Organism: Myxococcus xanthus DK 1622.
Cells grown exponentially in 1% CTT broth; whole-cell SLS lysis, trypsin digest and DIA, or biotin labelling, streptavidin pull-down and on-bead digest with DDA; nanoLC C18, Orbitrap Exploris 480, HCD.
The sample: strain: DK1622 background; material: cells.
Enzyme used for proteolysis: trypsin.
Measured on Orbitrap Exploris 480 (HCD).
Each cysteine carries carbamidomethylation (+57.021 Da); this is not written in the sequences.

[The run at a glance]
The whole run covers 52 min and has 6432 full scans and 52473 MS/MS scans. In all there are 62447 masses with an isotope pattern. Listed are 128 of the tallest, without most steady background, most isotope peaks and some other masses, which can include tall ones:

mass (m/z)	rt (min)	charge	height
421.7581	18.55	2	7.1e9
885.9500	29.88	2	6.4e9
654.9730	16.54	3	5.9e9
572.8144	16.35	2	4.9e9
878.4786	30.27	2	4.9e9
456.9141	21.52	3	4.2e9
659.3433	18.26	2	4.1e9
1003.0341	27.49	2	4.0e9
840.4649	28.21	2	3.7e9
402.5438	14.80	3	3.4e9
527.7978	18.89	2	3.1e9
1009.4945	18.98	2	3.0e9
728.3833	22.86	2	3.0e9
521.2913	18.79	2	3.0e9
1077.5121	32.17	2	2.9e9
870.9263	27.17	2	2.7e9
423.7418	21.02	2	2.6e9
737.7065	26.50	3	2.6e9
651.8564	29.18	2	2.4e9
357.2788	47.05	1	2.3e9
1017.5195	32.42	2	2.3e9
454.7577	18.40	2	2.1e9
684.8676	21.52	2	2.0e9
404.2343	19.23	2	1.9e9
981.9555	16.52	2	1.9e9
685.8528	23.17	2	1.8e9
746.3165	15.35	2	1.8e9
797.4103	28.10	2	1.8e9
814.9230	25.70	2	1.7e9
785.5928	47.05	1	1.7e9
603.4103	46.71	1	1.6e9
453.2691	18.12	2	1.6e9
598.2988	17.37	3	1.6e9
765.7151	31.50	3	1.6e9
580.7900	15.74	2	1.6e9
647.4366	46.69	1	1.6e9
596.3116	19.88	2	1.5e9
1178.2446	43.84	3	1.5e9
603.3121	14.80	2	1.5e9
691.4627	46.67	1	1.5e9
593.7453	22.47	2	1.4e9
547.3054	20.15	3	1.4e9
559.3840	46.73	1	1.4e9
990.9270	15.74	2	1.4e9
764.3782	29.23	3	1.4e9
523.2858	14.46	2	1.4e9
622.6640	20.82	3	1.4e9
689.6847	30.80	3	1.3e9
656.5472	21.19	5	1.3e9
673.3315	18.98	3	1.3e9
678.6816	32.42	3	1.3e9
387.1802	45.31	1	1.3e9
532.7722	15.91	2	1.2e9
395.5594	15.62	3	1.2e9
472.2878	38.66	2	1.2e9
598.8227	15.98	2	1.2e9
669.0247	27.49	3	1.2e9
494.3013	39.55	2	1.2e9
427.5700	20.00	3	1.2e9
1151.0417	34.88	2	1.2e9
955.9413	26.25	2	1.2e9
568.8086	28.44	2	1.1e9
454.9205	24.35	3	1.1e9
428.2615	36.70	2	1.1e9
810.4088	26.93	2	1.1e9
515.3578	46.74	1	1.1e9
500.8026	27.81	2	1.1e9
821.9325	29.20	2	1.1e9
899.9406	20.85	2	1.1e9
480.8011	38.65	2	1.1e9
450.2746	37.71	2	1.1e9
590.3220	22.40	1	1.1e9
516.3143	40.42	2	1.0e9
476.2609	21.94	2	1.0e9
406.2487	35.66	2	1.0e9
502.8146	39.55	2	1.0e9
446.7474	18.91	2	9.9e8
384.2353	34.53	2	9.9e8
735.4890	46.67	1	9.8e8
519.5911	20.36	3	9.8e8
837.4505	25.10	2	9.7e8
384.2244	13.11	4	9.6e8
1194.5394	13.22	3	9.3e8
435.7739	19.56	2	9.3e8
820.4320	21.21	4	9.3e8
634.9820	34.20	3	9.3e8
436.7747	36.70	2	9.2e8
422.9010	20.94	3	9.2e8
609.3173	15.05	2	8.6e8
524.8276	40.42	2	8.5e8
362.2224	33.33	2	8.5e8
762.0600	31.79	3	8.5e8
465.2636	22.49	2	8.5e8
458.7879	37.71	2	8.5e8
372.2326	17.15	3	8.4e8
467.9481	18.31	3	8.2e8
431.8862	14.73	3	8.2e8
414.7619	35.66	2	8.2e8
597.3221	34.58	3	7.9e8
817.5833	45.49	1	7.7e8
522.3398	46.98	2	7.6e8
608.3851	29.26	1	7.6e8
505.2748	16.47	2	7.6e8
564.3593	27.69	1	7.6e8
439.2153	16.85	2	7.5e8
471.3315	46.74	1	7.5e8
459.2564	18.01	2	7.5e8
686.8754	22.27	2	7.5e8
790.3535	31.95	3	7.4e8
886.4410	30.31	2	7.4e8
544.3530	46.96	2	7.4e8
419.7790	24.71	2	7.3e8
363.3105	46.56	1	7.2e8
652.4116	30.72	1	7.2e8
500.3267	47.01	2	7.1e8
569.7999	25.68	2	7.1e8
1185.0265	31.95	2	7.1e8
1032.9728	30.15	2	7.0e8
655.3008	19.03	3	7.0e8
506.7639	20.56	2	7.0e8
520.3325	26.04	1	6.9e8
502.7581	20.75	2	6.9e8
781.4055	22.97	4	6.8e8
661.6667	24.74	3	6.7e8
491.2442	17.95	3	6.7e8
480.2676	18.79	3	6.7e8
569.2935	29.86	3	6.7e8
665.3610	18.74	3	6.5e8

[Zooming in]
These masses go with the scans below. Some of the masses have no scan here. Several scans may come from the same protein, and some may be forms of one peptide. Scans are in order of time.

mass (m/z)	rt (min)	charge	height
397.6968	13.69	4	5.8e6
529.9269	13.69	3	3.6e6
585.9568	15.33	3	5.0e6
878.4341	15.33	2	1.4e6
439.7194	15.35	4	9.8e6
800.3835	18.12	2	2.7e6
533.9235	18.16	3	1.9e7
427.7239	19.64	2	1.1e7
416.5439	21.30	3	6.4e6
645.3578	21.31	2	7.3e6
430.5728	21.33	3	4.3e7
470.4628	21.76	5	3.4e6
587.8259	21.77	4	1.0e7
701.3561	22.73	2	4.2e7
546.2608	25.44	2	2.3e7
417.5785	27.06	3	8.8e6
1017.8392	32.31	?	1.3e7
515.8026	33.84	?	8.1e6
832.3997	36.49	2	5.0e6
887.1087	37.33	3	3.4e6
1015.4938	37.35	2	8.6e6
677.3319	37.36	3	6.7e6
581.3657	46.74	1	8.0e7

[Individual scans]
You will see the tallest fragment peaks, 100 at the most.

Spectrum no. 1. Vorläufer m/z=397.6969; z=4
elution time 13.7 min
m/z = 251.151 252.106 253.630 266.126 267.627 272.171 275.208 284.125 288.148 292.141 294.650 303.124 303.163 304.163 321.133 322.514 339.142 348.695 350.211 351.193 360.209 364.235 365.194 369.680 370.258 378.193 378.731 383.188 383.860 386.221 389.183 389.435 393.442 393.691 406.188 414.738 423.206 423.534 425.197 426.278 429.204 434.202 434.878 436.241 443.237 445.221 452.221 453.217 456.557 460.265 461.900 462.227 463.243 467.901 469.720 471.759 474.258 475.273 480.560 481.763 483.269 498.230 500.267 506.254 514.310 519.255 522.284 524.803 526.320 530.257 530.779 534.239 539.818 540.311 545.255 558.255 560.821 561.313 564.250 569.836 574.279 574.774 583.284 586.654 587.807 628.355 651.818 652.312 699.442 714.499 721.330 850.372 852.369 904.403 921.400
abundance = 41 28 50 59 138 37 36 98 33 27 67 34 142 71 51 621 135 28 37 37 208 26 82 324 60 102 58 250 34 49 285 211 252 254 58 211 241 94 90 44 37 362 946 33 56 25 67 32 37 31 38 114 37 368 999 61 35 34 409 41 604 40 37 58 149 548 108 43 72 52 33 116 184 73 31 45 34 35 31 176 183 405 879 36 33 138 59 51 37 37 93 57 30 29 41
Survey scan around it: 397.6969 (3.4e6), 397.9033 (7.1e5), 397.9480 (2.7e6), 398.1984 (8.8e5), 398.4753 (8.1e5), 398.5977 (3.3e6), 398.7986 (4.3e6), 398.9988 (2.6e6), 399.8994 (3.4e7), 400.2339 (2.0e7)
Labelled peaks:
mz,ion
304.163,y2 +ER
460.265,y3 +R
288.148,y4²⁺ +D
369.680,y5²⁺ +Y
434.202,y6²⁺ +E
469.720,y7²⁺ +A
519.255,y8²⁺ +V
583.284,y9²⁺ +Q
651.818,y10²⁺ +H
434.878,y10³⁺
467.901,y11³⁺ +V
443.237,y3-NH3
721.330,y5-NH3
850.372,y6-NH3
425.197,y6-H2O²⁺
921.400,y7-NH3
574.279,y9-H2O²⁺
574.774,y9-NH3²⁺
267.627,b4-NH3²⁺
393.442,precursor-NH3⁴⁺
266.126,int(HQ)
365.194,int(VHQ)
393.691,precursor-NH3⁴⁺+i
Candidates, best first:
#1 WVHQVAEYDRER (99%)
Source protein: L-lysine 2,3-aminomutase (MXAN_4699, Q1D3A8)

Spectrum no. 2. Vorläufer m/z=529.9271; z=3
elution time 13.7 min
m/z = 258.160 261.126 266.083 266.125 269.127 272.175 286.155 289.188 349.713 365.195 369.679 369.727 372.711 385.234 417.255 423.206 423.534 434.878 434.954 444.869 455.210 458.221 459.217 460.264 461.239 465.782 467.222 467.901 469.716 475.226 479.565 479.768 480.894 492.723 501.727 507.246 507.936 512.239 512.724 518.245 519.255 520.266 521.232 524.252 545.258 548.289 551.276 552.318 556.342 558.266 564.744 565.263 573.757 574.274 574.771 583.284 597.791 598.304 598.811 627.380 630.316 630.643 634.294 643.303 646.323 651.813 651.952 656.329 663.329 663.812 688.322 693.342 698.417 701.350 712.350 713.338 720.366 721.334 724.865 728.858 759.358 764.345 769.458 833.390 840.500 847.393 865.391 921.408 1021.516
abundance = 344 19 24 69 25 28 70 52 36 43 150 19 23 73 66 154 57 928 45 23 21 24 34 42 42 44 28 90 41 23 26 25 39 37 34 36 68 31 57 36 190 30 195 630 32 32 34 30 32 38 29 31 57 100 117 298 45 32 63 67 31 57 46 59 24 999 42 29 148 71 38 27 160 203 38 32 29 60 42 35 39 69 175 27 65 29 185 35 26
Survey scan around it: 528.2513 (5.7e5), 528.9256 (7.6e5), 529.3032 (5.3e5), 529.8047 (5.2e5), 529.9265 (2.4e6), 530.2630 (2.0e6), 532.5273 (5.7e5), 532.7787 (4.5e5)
The same neutral mass as scan 1, at another charge and at about the same time. Recurring here: that scan's y3, y5²⁺, y7²⁺, y8²⁺, y9²⁺, y10²⁺, y10³⁺ and y11³⁺.
Labelled peaks:
mz,ion
460.264,y3 +RER
369.679,y5²⁺ +YD
469.716,y7²⁺ +AE
519.255,y8²⁺ +V
583.284,y9²⁺ +Q
651.813,y10²⁺ +H
434.878,y10³⁺
701.350,y11²⁺ +V
467.901,y11³⁺
286.155,b2 +WV
423.206,b3 +H
551.276,b4 +Q
507.246,b8²⁺
558.266,y4-NH3
721.334,y5-NH3
921.408,y7-NH3
574.274,y9-H2O²⁺
574.771,y9-NH3²⁺
643.303,y10-NH3²⁺
833.390,b7-NH3
634.294,b10-NH3²⁺
258.160,a2
524.252,precursor-NH3³⁺
266.125,int(HQ)
365.195,int(VHQ)
Candidates, best first:
#1 WVHQVAEYDRER (99%)
Source protein: L-lysine 2,3-aminomutase (MXAN_4699, Q1D3A8)

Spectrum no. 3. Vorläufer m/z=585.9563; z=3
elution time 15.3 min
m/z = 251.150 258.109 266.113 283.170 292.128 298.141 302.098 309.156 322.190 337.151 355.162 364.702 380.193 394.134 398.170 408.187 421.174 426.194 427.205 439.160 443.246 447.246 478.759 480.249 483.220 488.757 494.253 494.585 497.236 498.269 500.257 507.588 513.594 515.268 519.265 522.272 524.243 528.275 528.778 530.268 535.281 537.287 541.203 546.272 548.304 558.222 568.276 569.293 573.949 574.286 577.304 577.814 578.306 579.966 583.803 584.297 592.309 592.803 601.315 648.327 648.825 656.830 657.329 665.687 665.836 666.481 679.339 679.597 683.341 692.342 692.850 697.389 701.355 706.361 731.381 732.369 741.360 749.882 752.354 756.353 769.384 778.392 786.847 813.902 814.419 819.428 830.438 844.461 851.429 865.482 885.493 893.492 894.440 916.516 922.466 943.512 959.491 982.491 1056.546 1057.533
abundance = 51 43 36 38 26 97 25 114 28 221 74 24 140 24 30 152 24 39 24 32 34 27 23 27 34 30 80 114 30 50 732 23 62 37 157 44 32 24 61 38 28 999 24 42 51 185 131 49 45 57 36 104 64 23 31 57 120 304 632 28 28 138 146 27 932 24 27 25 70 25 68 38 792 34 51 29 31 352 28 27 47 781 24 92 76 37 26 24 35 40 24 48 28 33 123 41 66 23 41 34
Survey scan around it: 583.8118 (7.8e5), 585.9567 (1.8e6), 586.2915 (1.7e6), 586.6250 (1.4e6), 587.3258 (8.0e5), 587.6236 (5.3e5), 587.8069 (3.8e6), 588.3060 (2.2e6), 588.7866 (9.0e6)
Labelled peaks:
mz,ion
283.170,y4²⁺
364.702,y5²⁺ +Y
488.757,y7²⁺ +FT
537.287,y8²⁺ +P
601.315,y9²⁺ +Q
665.836,y10²⁺ +E
701.355,y11²⁺ +A
749.882,y12²⁺ +P
500.257,y12³⁺
778.392,y13²⁺ +G
519.265,y13³⁺
258.109,b3 +EAG
355.162,b4 +P
426.194,b5 +A
548.304,y4-NH3
959.491,y7-NH3
480.249,y7-NH3²⁺
1056.546,y8-NH3
528.275,y8-H2O²⁺
528.778,y8-NH3²⁺
592.309,y9-H2O²⁺
592.803,y9-NH3²⁺
656.830,y10-H2O²⁺
657.329,y10-NH3²⁺
769.384,y13-H2O²⁺
337.151,b4-H2O
408.187,b5-H2O
298.141,int(PAE)
Candidates, best first:
#1 EAGPAEQPFTYPHRR (99%)
Source protein: L-lysine 2,3-aminomutase (MXAN_4699, Q1D3A8)

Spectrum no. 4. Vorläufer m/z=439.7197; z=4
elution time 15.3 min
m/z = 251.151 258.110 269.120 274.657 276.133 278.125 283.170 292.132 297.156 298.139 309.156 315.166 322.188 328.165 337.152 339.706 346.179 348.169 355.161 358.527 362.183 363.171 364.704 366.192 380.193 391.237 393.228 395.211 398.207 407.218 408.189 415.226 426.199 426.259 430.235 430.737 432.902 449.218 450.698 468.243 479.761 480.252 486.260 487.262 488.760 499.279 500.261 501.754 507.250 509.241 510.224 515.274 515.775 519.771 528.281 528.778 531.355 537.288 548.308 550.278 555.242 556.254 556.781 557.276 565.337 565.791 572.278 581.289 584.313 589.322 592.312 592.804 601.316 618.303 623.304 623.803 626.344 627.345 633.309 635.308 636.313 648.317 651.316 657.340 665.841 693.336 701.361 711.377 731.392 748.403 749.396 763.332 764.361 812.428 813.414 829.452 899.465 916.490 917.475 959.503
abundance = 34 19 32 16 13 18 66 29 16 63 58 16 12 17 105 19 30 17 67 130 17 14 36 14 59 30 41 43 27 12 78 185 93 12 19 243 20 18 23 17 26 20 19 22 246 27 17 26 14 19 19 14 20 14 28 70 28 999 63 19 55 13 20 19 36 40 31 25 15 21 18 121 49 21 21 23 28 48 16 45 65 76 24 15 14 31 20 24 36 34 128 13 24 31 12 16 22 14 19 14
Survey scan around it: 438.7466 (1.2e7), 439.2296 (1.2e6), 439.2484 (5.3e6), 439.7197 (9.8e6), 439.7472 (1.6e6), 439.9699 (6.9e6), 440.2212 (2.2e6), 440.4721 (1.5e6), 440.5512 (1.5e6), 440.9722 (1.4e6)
The same neutral mass as scan 3, at another charge and at about the same time. The peaks in common include that scan's y4²⁺, y5²⁺, y7²⁺, y8²⁺, y9²⁺, y10²⁺, y11²⁺ and y12³⁺.
Labelled peaks:
mz,ion
565.337,y4
283.170,y4²⁺
364.704,y5²⁺ +Y
829.452,y6 +T
415.226,y6²⁺
488.760,y7²⁺ +F
537.288,y8²⁺ +P
358.527,y8³⁺
601.316,y9²⁺ +Q
665.841,y10²⁺ +E
701.361,y11²⁺ +A
500.261,y12³⁺ +P
258.110,b3 +EAG
355.161,b4 +P
426.199,b5 +A
555.242,b6 +E
548.308,y4-NH3
274.657,y4-NH3²⁺
711.377,y5-NH3
812.428,y6-NH3
959.503,y7-NH3
479.761,y7-H2O²⁺
480.252,y7-NH3²⁺
528.281,y8-H2O²⁺
528.778,y8-NH3²⁺
592.312,y9-H2O²⁺
592.804,y9-NH3²⁺
337.152,b4-H2O
408.189,b5-H2O
763.332,b8-NH3
398.207,a5
297.156,int(AGPA)
298.139,int(PAE)
328.165,int(PFT-H2O)
346.179,int(PFT)
509.241,int(PFTY)
Candidates, best first:
#1 EAGPAEQPFTYPHRR (99%)
Source protein: L-lysine 2,3-aminomutase (MXAN_4699, Q1D3A8)

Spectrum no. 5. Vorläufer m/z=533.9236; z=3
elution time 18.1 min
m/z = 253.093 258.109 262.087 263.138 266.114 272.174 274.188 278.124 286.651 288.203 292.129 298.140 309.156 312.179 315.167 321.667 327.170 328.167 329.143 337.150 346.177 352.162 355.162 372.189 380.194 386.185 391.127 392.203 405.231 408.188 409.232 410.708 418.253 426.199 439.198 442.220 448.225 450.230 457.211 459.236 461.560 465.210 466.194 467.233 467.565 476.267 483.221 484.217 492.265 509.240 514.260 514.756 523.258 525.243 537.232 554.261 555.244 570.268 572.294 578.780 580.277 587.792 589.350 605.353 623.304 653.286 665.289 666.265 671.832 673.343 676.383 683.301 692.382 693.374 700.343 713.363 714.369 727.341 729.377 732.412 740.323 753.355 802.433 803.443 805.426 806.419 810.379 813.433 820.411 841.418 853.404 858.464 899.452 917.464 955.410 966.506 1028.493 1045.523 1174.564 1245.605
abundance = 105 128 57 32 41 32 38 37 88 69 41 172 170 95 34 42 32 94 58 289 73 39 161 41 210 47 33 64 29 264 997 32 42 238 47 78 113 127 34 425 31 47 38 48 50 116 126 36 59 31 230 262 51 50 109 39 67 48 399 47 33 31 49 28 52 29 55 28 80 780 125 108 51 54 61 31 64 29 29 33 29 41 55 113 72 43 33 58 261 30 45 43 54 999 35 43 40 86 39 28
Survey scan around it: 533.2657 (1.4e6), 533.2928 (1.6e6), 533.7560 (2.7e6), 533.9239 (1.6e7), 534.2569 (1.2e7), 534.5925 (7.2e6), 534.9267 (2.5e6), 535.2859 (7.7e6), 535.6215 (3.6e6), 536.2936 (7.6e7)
Against scan 3, the neutral mass is about 156.10 Da lighter. Shared peaks include scan 3's b3, b4 and b5. Shifted by that mass, divided by the ion's charge: scan 3's y5²⁺ to 286.651 (y4²⁺ here), y7²⁺ to 410.708 (y6²⁺ here), y8²⁺ to 459.236 (y7²⁺ here), y10²⁺ to 587.792 (y9²⁺ here), y11²⁺ to 623.304 (y10²⁺ here).
Labelled peaks:
mz,ion
312.179,y2 +HR
409.232,y3 +P
572.294,y4 +Y
286.651,y4²⁺
673.343,y5 +T
820.411,y6 +F
410.708,y6²⁺
917.464,y7 +P
459.236,y7²⁺
1045.523,y8 +Q
1174.564,y9 +E
587.792,y9²⁺
1245.605,y10 +A
623.304,y10²⁺
671.832,y11²⁺ +P
448.225,y11³⁺
700.343,y12²⁺ +G
467.233,y12³⁺
258.109,b3 +EAG
355.162,b4 +P
426.199,b5 +A
555.244,b6 +E
683.301,b7 +Q
392.203,y3-NH3
328.167,y5-H2O²⁺
899.452,y7-H2O
450.230,y7-H2O²⁺
1028.493,y8-NH3
514.260,y8-H2O²⁺
514.756,y8-NH3²⁺
578.780,y9-H2O²⁺
727.341,y13-NH3²⁺
337.150,b4-H2O
408.188,b5-H2O
537.232,b6-H2O
665.289,b7-H2O
327.170,a4
298.140,int(PAE)
346.177,int(PFT)
509.240,int(PFTY)
467.565,y12³⁺+i
Candidates, best first:
#1 EAGPAEQPFTYPHR (99%)
Source protein: L-lysine 2,3-aminomutase (MXAN_4699, Q1D3A8)

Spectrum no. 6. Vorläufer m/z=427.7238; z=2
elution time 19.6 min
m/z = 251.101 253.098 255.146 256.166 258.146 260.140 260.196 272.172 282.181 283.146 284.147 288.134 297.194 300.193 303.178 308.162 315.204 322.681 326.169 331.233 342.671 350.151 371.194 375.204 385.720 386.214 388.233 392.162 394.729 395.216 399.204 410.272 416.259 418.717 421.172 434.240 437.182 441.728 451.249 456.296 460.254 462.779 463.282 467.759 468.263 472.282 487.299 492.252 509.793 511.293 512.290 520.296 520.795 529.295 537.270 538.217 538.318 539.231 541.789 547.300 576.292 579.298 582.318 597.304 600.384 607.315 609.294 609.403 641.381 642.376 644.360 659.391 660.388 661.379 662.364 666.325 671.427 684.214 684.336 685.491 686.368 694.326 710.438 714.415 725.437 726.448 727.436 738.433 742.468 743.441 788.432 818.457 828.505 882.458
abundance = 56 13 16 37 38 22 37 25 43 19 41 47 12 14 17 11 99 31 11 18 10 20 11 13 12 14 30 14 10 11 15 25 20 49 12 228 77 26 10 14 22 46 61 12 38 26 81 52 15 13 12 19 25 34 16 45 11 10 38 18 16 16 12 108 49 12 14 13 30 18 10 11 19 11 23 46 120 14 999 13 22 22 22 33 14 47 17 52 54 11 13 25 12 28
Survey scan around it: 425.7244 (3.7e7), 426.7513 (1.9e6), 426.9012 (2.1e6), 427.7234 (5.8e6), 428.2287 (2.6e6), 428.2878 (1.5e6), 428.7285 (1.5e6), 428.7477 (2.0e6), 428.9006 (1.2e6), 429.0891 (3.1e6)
Labelled peaks: none made
Candidates, best first: unknown

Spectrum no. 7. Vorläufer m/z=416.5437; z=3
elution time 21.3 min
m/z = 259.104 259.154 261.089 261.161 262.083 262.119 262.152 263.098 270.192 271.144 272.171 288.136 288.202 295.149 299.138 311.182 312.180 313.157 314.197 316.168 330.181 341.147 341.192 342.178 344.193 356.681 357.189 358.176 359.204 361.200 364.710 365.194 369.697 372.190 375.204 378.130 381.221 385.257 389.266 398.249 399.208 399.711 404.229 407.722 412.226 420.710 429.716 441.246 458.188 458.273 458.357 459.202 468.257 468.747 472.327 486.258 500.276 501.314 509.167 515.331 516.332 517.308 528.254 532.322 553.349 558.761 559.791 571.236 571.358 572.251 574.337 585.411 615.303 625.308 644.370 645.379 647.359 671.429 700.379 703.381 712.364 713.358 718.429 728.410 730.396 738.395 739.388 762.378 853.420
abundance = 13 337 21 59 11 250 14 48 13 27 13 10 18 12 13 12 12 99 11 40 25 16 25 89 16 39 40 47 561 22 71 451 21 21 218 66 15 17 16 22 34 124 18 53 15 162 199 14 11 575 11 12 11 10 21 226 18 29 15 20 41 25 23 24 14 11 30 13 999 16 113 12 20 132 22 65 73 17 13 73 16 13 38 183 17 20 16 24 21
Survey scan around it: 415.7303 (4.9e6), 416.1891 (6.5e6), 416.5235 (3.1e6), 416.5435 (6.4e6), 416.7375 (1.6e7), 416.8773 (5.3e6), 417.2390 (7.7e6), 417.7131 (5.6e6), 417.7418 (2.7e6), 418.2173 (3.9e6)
Labelled peaks:
mz,ion
259.154,y3²⁺ +WRR
365.194,y5²⁺ +PD
429.716,y6²⁺ +E
486.258,y7²⁺ +I
559.791,y8²⁺ +F
314.197,y2-NH3
500.276,y3-NH3
615.303,y4-NH3
356.681,y5-NH3²⁺
420.710,y6-H2O²⁺
372.190,b3-H2O
528.254,b8-H2O²⁺
Candidates, best first:
#1 EFIEPDWRR (99%)
Source protein: L-lysine 2,3-aminomutase (MXAN_4699, Q1D3A8)
Likely co-fragmented peptide: NFLVPSR (2+, m/z 416.74): b2 262.119, y2 262.152, y3 359.204, b3 375.204, y4 458.273, y5 571.358, y6 718.429

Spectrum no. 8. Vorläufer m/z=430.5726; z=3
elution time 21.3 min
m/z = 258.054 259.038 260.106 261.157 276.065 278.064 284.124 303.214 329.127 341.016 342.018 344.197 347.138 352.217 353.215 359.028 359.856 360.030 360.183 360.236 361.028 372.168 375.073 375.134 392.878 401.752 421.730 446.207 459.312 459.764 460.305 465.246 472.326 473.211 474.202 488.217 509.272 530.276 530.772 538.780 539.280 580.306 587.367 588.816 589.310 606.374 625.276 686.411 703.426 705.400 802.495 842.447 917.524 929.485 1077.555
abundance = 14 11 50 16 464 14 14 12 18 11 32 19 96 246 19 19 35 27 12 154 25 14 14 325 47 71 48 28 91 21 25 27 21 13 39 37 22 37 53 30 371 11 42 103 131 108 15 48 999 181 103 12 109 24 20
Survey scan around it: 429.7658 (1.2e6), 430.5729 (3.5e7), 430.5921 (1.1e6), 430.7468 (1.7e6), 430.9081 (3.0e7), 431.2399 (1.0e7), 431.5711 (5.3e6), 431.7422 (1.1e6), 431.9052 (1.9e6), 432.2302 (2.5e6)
Labelled peaks:
mz,ion
303.214,y2 +KR
360.236,y3 +G
606.374,y5 +FV
703.426,y6 +P
352.217,y6²⁺
802.495,y7 +V
401.752,y7²⁺
917.524,y8 +D
1077.555,y9 +C
539.280,y9²⁺
359.856,y9³⁺
588.816,y10²⁺ +V
392.878,y10³⁺
488.217,b4
530.276,y9-H2O²⁺
530.772,y9-NH3²⁺
580.306,y10-NH3²⁺
260.106,int(VC)
276.065,int(CD)
344.197,int(VPF)
375.134,int(VCD)
474.202,int(VCDV)
Candidates, best first:
#1 IVCDVPFVGKR (99%)
Source protein: L-lysine 2,3-aminomutase (MXAN_4699, Q1D3A8)
Likely co-fragmented peptide: ITFSHPVTFGGK (3+, m/z 430.90): y3 261.157, y5 509.272, y7 705.400, y9 929.485

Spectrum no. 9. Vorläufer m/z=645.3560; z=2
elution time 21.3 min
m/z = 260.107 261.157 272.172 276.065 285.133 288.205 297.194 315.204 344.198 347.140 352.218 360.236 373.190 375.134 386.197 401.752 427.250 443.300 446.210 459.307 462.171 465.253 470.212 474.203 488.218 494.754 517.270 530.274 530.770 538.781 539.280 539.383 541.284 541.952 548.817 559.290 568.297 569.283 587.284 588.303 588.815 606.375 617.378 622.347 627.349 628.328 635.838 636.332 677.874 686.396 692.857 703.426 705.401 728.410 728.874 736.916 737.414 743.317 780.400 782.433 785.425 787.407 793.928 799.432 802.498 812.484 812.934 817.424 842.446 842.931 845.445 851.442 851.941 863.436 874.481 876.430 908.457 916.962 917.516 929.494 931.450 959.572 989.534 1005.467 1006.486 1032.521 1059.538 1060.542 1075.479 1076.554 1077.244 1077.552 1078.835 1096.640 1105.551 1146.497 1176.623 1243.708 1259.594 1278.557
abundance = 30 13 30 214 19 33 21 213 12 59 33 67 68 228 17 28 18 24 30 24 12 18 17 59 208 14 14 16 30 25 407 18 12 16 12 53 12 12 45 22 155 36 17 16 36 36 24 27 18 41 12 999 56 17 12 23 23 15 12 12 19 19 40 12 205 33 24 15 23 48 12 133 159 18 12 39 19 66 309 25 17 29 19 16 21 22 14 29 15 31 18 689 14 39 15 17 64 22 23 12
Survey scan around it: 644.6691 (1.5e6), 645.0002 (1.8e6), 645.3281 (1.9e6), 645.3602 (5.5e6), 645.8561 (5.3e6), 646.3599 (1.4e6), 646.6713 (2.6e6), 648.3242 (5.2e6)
Same neutral mass as scan 8, in a different charge state and at about the same time. The peaks in common include that scan's y6, y6²⁺, y7, y7²⁺, y8, y9, y9²⁺ and y10²⁺.
Labelled peaks:
mz,ion
360.236,y3 +GKR
459.307,y4 +V
606.375,y5 +F
703.426,y6 +P
352.218,y6²⁺
802.498,y7 +V
401.752,y7²⁺
917.516,y8 +D
1077.552,y9 +C
539.280,y9²⁺
1176.623,y10 +V
588.815,y10²⁺
373.190,b3 +IVC
488.218,b4 +D
587.284,b5 +V
686.396,y6-NH3
1059.538,y9-H2O
1060.542,y9-NH3
530.274,y9-H2O²⁺
530.770,y9-NH3²⁺
470.212,b4-H2O
569.283,b5-H2O
559.290,a5
260.107,int(VC)
276.065,int(CD)
344.198,int(VPF)
375.134,int(VCD)
474.203,int(VCDV)
Candidates, best first:
#1 IVCDVPFVGKR (99%)
Source protein: L-lysine 2,3-aminomutase (MXAN_4699, Q1D3A8)

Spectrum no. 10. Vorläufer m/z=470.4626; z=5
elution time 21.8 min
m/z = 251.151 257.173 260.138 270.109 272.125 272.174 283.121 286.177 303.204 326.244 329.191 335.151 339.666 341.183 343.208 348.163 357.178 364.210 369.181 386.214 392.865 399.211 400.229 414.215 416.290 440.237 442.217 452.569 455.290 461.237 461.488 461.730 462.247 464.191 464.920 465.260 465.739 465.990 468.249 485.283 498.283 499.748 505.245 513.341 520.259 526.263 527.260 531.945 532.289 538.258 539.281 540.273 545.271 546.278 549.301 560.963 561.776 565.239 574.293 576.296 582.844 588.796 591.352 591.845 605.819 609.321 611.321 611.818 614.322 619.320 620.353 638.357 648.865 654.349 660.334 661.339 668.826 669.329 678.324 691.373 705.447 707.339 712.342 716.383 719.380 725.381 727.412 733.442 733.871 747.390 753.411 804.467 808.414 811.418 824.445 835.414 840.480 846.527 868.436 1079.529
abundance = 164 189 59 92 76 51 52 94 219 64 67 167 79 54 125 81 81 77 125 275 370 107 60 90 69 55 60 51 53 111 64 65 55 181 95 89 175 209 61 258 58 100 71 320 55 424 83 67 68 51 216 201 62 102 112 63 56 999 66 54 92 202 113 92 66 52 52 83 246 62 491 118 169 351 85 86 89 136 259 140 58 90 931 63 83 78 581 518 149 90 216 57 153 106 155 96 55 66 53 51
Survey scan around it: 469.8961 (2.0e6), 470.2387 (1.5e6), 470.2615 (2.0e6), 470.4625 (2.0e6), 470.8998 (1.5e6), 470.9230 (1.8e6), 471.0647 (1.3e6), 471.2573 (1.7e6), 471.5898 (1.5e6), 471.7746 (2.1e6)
Labelled peaks:
mz,ion
303.204,y3 +VGK
416.290,y4 +L
513.341,y5 +P
257.173,y5²⁺
272.125,b3 +GVD
747.390,b14²⁺
811.418,b15²⁺ +Q
286.177,y3-NH3
Candidates, best first:
#1 GVDLALHTHVNHAQQLTPLVGK (90%)
Source protein: L-lysine 2,3-aminomutase (MXAN_4699, Q1D3A8)
Likely co-fragmented peptide: GVIHAAALITECR (3+, m/z 470.92): y2 335.151, y3 464.191, y4 565.239, b7 620.353, y5 678.324, b8 733.442, b9 846.527

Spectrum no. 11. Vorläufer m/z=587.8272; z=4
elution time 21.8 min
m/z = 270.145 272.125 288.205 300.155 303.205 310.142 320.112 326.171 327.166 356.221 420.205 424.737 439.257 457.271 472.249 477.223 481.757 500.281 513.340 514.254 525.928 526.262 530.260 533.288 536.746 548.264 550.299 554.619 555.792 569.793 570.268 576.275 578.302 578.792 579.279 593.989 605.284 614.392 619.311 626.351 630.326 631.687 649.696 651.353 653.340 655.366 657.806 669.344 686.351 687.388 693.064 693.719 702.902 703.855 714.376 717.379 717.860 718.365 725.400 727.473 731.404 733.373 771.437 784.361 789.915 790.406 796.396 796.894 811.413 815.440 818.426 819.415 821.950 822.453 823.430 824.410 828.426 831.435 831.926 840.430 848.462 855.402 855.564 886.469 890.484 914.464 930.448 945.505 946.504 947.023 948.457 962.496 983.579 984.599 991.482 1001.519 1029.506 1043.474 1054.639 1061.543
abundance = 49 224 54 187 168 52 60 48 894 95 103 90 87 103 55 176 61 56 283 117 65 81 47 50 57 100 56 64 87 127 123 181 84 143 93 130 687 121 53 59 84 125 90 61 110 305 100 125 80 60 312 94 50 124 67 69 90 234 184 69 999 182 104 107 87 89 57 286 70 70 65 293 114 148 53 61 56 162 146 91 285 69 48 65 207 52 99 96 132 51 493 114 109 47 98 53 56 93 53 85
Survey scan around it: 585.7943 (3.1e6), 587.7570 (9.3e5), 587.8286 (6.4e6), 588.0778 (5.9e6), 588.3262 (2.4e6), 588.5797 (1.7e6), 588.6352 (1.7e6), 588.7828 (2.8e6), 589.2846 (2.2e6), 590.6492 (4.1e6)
Same neutral mass as scan 10, in a different charge state and at about the same time. Recurring here: that scan's b3, b15²⁺, y3 and y5.
Labelled peaks:
mz,ion
303.205,y3 +VGK
513.340,y5 +PL
614.392,y6 +T
727.473,y7 +L
983.579,y9 +QQ
1054.639,y10 +A
702.902,y13²⁺ +VNH
771.437,y14²⁺ +H
821.950,y15²⁺ +T
890.484,y16²⁺ +H
593.989,y16³⁺
947.023,y17²⁺ +L
631.687,y17³⁺
655.366,y18³⁺ +A
693.064,y19³⁺ +L
731.404,y20³⁺ +D
272.125,b3 +GVD
811.413,b15²⁺
300.155,int(DLA)
822.453,y15²⁺+i
Candidates, best first:
#1 GVDLALHTHVNHAQQLTPLVGK (99%)
Source protein: L-lysine 2,3-aminomutase (MXAN_4699, Q1D3A8)
Likely co-fragmented peptide: ILETLGAGGMGR (2+, m/z 587.82): b3 356.221, y4 420.205, y5 477.223, y6 548.264, y7 605.284, y8 718.365, y9 819.415, y10 948.457, y11 1061.543

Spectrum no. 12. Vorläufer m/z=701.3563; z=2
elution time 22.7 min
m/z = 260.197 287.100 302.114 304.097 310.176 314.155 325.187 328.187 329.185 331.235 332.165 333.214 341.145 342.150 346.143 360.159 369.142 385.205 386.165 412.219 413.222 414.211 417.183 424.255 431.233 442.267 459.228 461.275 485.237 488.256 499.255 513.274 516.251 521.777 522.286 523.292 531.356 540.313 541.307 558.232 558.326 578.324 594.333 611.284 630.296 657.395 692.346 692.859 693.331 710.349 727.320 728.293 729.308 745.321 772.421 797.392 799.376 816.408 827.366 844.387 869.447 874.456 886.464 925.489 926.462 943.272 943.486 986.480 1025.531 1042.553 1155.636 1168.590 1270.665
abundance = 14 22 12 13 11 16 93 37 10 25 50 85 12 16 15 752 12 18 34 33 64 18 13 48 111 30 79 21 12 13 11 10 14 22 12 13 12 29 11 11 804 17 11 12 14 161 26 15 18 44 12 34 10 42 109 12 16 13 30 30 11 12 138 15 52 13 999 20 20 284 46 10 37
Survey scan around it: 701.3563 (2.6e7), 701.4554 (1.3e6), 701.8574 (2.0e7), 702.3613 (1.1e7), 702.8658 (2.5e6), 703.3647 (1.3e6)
Labelled peaks:
mz,ion
333.214,y3 +VSK
461.275,y4 +Q
558.326,y5 +P
657.395,y6 +V
772.421,y7 +D
886.464,y8 +N
943.486,y9 +G
1042.553,y10 +V
521.777,y10²⁺
1155.636,y11 +L
578.324,y11²⁺
1270.665,y12 +D
360.159,b3 +MDL
459.228,b4 +V
516.251,b5 +G
630.296,b6 +N
745.321,b7 +D
844.387,b8 +V
540.313,y5-H2O
926.462,y9-NH3
1025.531,y10-NH3
342.150,b3-H2O
728.293,b7-NH3
827.366,b8-NH3
332.165,a3
431.233,a4
488.256,a5
692.346,precursor-H2O²⁺
287.100,int(GND)
325.187,int(VPQ)
328.187,int(DLV)
386.165,int(VGND)
412.219,int(PQVS)
424.255,int(VPQV)
Candidates, best first:
#1 MDLVGNDVPQVSK (99%)
Source protein: L-lysine 2,3-aminomutase (MXAN_4699, Q1D3A8)

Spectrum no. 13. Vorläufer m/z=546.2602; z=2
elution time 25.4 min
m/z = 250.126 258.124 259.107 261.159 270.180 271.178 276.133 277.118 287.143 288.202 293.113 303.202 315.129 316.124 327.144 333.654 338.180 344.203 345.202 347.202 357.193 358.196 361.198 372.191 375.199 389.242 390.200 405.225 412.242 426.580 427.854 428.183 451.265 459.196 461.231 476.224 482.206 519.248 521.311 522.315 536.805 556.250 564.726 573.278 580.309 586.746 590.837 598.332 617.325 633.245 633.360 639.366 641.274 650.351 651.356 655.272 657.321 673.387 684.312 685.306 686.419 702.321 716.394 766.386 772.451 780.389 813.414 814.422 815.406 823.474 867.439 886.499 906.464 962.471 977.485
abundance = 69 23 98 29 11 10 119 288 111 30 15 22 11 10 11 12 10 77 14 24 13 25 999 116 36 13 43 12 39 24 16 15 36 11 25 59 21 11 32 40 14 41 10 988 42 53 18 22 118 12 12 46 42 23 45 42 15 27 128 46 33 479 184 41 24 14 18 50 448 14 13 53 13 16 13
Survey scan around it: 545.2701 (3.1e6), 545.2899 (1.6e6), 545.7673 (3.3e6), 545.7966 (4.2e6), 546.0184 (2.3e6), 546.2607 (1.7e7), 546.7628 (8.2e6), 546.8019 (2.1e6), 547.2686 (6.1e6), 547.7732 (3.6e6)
Labelled peaks:
mz,ion
361.198,y2 +WR
476.224,y3 +D
573.278,y4 +P
287.143,y4²⁺
702.321,y5 +E
815.406,y6 +I
962.471,y7 +F
277.118,b2 +EF
390.200,b3 +I
519.248,b4 +E
459.196,y3-NH3
556.250,y4-NH3
684.312,y5-H2O
259.107,b2-H2O
372.191,b3-H2O
261.159,int(FI)
Candidates, best first:
#1 EFIEPDWR (99%)
Source protein: L-lysine 2,3-aminomutase (MXAN_4699, Q1D3A8)
Likely co-fragmented peptide: GFAVVAEEIR (2+, m/z 545.80): b3 276.133, y2 288.202, y5 617.325, y6 716.394, y8 886.499

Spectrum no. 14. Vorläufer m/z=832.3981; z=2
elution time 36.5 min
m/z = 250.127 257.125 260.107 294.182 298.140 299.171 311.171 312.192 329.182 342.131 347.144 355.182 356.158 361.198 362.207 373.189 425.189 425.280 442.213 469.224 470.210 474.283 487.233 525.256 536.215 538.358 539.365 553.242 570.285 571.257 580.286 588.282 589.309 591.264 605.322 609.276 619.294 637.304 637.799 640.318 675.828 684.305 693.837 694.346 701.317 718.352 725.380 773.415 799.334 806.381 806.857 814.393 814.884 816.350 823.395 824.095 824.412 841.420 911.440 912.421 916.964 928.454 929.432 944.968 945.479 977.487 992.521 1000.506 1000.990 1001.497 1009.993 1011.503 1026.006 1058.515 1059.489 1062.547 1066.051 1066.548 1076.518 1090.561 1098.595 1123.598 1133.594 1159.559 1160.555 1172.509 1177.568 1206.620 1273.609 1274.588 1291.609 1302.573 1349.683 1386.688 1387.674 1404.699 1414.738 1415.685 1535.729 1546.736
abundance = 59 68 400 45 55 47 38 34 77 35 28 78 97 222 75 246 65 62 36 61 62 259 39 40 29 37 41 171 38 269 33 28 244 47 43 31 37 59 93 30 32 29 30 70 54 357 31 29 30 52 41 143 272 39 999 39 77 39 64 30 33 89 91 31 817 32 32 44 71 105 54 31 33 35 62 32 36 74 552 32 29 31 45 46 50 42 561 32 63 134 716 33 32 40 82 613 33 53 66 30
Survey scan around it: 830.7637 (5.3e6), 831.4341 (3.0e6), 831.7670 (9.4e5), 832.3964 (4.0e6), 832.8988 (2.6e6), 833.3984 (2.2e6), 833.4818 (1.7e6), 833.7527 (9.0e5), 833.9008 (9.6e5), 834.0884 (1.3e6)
Labelled peaks:
mz,ion
361.198,y2 +WR
474.283,y3 +L
589.309,y4 +D
718.352,y5 +E
945.479,y7 +NL
1076.518,y8 +M
1177.568,y9 +T
1291.609,y10 +N
1404.699,y11 +L
1535.729,y12 +M
260.107,b2 +QM
373.189,b3 +L
487.233,b4 +N
588.282,b5 +T
1058.515,y8-H2O
1059.489,y8-NH3
1159.559,y9-H2O
580.286,y9-H2O²⁺
1273.609,y10-H2O
1274.588,y10-NH3
637.304,y10-H2O²⁺
637.799,y10-NH3²⁺
1386.688,y11-H2O
1387.674,y11-NH3
355.182,b3-H2O
469.224,b4-H2O
470.210,b4-NH3
571.257,b5-NH3
701.317,b6-H2O
1172.509,b10-H2O
823.395,precursor-H2O²⁺
311.171,int(LNT-H2O)
329.182,int(LNT)
1160.555,y9-H2O+i
Candidates, best first:
#1 QMLNTMNLEDLWR (99%)
Source protein: L-lysine 2,3-aminomutase (MXAN_4699, Q1D3A8)

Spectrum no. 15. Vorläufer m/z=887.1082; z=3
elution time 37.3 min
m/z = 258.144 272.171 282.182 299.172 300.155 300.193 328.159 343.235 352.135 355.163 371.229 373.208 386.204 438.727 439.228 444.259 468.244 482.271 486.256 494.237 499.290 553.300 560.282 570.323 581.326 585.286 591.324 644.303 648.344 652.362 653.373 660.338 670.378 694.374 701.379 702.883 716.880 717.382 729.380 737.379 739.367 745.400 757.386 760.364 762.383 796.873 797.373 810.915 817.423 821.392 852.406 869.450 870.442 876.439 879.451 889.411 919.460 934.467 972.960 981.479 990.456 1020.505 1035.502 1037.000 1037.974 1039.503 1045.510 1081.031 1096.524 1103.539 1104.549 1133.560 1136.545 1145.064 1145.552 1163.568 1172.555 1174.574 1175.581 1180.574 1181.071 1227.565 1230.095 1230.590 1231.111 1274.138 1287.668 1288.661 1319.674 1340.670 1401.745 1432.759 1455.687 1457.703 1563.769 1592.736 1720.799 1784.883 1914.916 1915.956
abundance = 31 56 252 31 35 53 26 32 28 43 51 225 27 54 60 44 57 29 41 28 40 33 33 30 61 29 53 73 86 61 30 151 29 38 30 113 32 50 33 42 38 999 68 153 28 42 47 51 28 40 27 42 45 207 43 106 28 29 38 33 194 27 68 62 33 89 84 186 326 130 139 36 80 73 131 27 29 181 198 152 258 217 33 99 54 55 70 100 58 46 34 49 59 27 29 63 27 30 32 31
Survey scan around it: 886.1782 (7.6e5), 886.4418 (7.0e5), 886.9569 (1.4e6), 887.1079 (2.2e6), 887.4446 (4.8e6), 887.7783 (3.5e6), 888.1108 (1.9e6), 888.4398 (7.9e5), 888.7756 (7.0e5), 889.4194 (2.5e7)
Labelled peaks:
mz,ion
272.171,y2 +PR
444.259,y4 +AT
591.324,y5 +F
648.344,y6 +G
745.400,y7 +P
373.208,y7²⁺
876.439,y8 +M
438.727,y8²⁺
1039.503,y9 +Y
1096.524,y10 +G
1227.565,y11 +M
1340.670,y12 +I
1455.687,y13 +D
1592.736,y14 +H
796.873,y14²⁺
1720.799,y15 +Q
981.479,y17²⁺ +QL
1045.510,y18²⁺ +Q
1081.031,y19²⁺ +A
1145.064,y20²⁺ +Q
1180.574,y21²⁺ +A
1230.095,y22²⁺ +V
300.193,b3 +LSV
371.229,b4 +A
499.290,b5 +Q
570.323,b6 +A
1319.674,b12
660.338,b12²⁺
1432.759,b13 +I
716.880,b13²⁺
1563.769,b14 +M
810.915,b15²⁺ +G
1914.916,b17 +YM
972.960,y17-NH3²⁺
1037.000,y18-NH3²⁺
1136.545,y20-NH3²⁺
282.182,b3-H2O
553.300,b6-NH3
343.235,a4
258.144,int(SVA)
299.172,int(VAQ)
352.135,int(MGY)
386.204,int(SVAQ)
494.237,int(LQHD)
439.228,y8²⁺+i
717.382,b13²⁺+i
797.373,y14²⁺+i
1181.071,y21²⁺+i
Candidates, best first:
#1 LSVAQAQQLQHDIMGYMPGFATPR (99%)
Source protein: L-lysine 2,3-aminomutase (MXAN_4699, Q1D3A8)
Likely co-fragmented peptide: SVGELLALTEPEDLMR (2+, m/z 886.96): b5 486.256, b7 670.378, y6 760.364, y7 889.411, y8 990.456, y9 1103.539, y10 1174.574, y11 1287.668

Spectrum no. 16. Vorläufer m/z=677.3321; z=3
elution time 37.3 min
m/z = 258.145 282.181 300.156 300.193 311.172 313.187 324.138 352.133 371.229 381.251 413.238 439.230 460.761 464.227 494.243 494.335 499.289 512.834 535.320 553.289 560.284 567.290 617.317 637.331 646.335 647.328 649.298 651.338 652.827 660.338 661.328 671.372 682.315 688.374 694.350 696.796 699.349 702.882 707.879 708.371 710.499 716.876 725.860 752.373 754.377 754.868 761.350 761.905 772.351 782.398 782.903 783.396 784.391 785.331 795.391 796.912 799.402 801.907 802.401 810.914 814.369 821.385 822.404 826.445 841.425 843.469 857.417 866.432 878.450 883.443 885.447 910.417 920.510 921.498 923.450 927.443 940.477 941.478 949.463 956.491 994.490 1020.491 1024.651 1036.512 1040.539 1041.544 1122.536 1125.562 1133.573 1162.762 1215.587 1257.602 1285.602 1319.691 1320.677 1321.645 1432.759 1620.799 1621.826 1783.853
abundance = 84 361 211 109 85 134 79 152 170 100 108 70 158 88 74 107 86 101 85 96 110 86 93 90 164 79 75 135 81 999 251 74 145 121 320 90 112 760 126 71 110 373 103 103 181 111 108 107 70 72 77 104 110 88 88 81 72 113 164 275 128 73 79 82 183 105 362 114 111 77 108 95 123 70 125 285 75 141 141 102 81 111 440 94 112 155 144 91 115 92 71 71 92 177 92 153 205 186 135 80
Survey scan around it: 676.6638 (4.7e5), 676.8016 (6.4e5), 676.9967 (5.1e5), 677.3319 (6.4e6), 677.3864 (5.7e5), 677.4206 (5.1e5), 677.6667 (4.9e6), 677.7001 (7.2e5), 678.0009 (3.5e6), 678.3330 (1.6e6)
Against scan 15, this peptide measures about 629.33 Da lighter. The peaks in common include that scan's b3, b4, b5, b12, b12²⁺, b13, b13²⁺ and b15²⁺.
Labelled peaks:
mz,ion
300.193,b3 +LSV
371.229,b4 +A
499.289,b5 +Q
826.445,b8 +AQQ
1319.691,b12
660.338,b12²⁺
1432.759,b13 +I
716.876,b13²⁺
782.398,b14²⁺ +M
1620.799,b15 +G
810.914,b15²⁺
1783.853,b16 +Y
821.385,y14-H2O²⁺
282.181,b3-H2O
553.289,b6-NH3
651.338,b12-H2O²⁺
707.879,b13-H2O²⁺
708.371,b13-NH3²⁺
801.907,b15-H2O²⁺
802.401,b15-NH3²⁺
883.443,b16-H2O²⁺
949.463,b17-NH3²⁺
258.145,int(SVA)
352.133,int(MGY)
782.903,b14²⁺+i
Candidates, best first:
#1 LSVAQAQQLQHDIMGYMP (99%)
Source protein: L-lysine 2,3-aminomutase (MXAN_4699, Q1D3A8)

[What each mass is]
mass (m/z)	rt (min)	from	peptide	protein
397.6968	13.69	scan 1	WVHQVAEYDRER	L-lysine 2,3-aminomutase (Q1D3A8)
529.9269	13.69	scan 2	WVHQVAEYDRER	L-lysine 2,3-aminomutase (Q1D3A8)
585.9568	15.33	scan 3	EAGPAEQPFTYPHRR	L-lysine 2,3-aminomutase (Q1D3A8)
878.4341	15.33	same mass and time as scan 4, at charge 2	EAGPAEQPFTYPHRR	L-lysine 2,3-aminomutase (Q1D3A8)
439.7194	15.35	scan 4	EAGPAEQPFTYPHRR	L-lysine 2,3-aminomutase (Q1D3A8)
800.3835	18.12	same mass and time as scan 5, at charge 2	EAGPAEQPFTYPHR	L-lysine 2,3-aminomutase (Q1D3A8)
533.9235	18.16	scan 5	EAGPAEQPFTYPHR	L-lysine 2,3-aminomutase (Q1D3A8)
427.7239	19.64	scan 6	unknown	-
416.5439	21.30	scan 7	EFIEPDWRR	L-lysine 2,3-aminomutase (Q1D3A8)
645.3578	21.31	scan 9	IVCDVPFVGKR	L-lysine 2,3-aminomutase (Q1D3A8)
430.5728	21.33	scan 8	IVCDVPFVGKR	L-lysine 2,3-aminomutase (Q1D3A8)
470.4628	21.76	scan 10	GVDLALHTHVNHAQQLTPLVGK	L-lysine 2,3-aminomutase (Q1D3A8)
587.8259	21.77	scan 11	GVDLALHTHVNHAQQLTPLVGK	L-lysine 2,3-aminomutase (Q1D3A8)
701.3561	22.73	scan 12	MDLVGNDVPQVSK	L-lysine 2,3-aminomutase (Q1D3A8)
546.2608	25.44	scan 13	EFIEPDWR	L-lysine 2,3-aminomutase (Q1D3A8)
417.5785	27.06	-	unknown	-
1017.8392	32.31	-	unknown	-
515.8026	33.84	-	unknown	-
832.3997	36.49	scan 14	QMLNTMNLEDLWR	L-lysine 2,3-aminomutase (Q1D3A8)
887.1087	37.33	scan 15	LSVAQAQQLQHDIMGYMPGFATPR	L-lysine 2,3-aminomutase (Q1D3A8)
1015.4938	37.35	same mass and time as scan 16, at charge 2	LSVAQAQQLQHDIMGYMP	L-lysine 2,3-aminomutase (Q1D3A8)
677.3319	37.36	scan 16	LSVAQAQQLQHDIMGYMP	L-lysine 2,3-aminomutase (Q1D3A8)
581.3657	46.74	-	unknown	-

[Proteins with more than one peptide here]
- Scans 1, 2, 3, 4, 5, 7, 8, 9, 10, 11, 12, 13, 14, 15 and 16: 11 peptides of L-lysine 2,3-aminomutase (MXAN_4699, Q1D3A8). These scans cover residues 11-34, 96-108, 174-186, 278-299 and 361-407 of its 456 residues.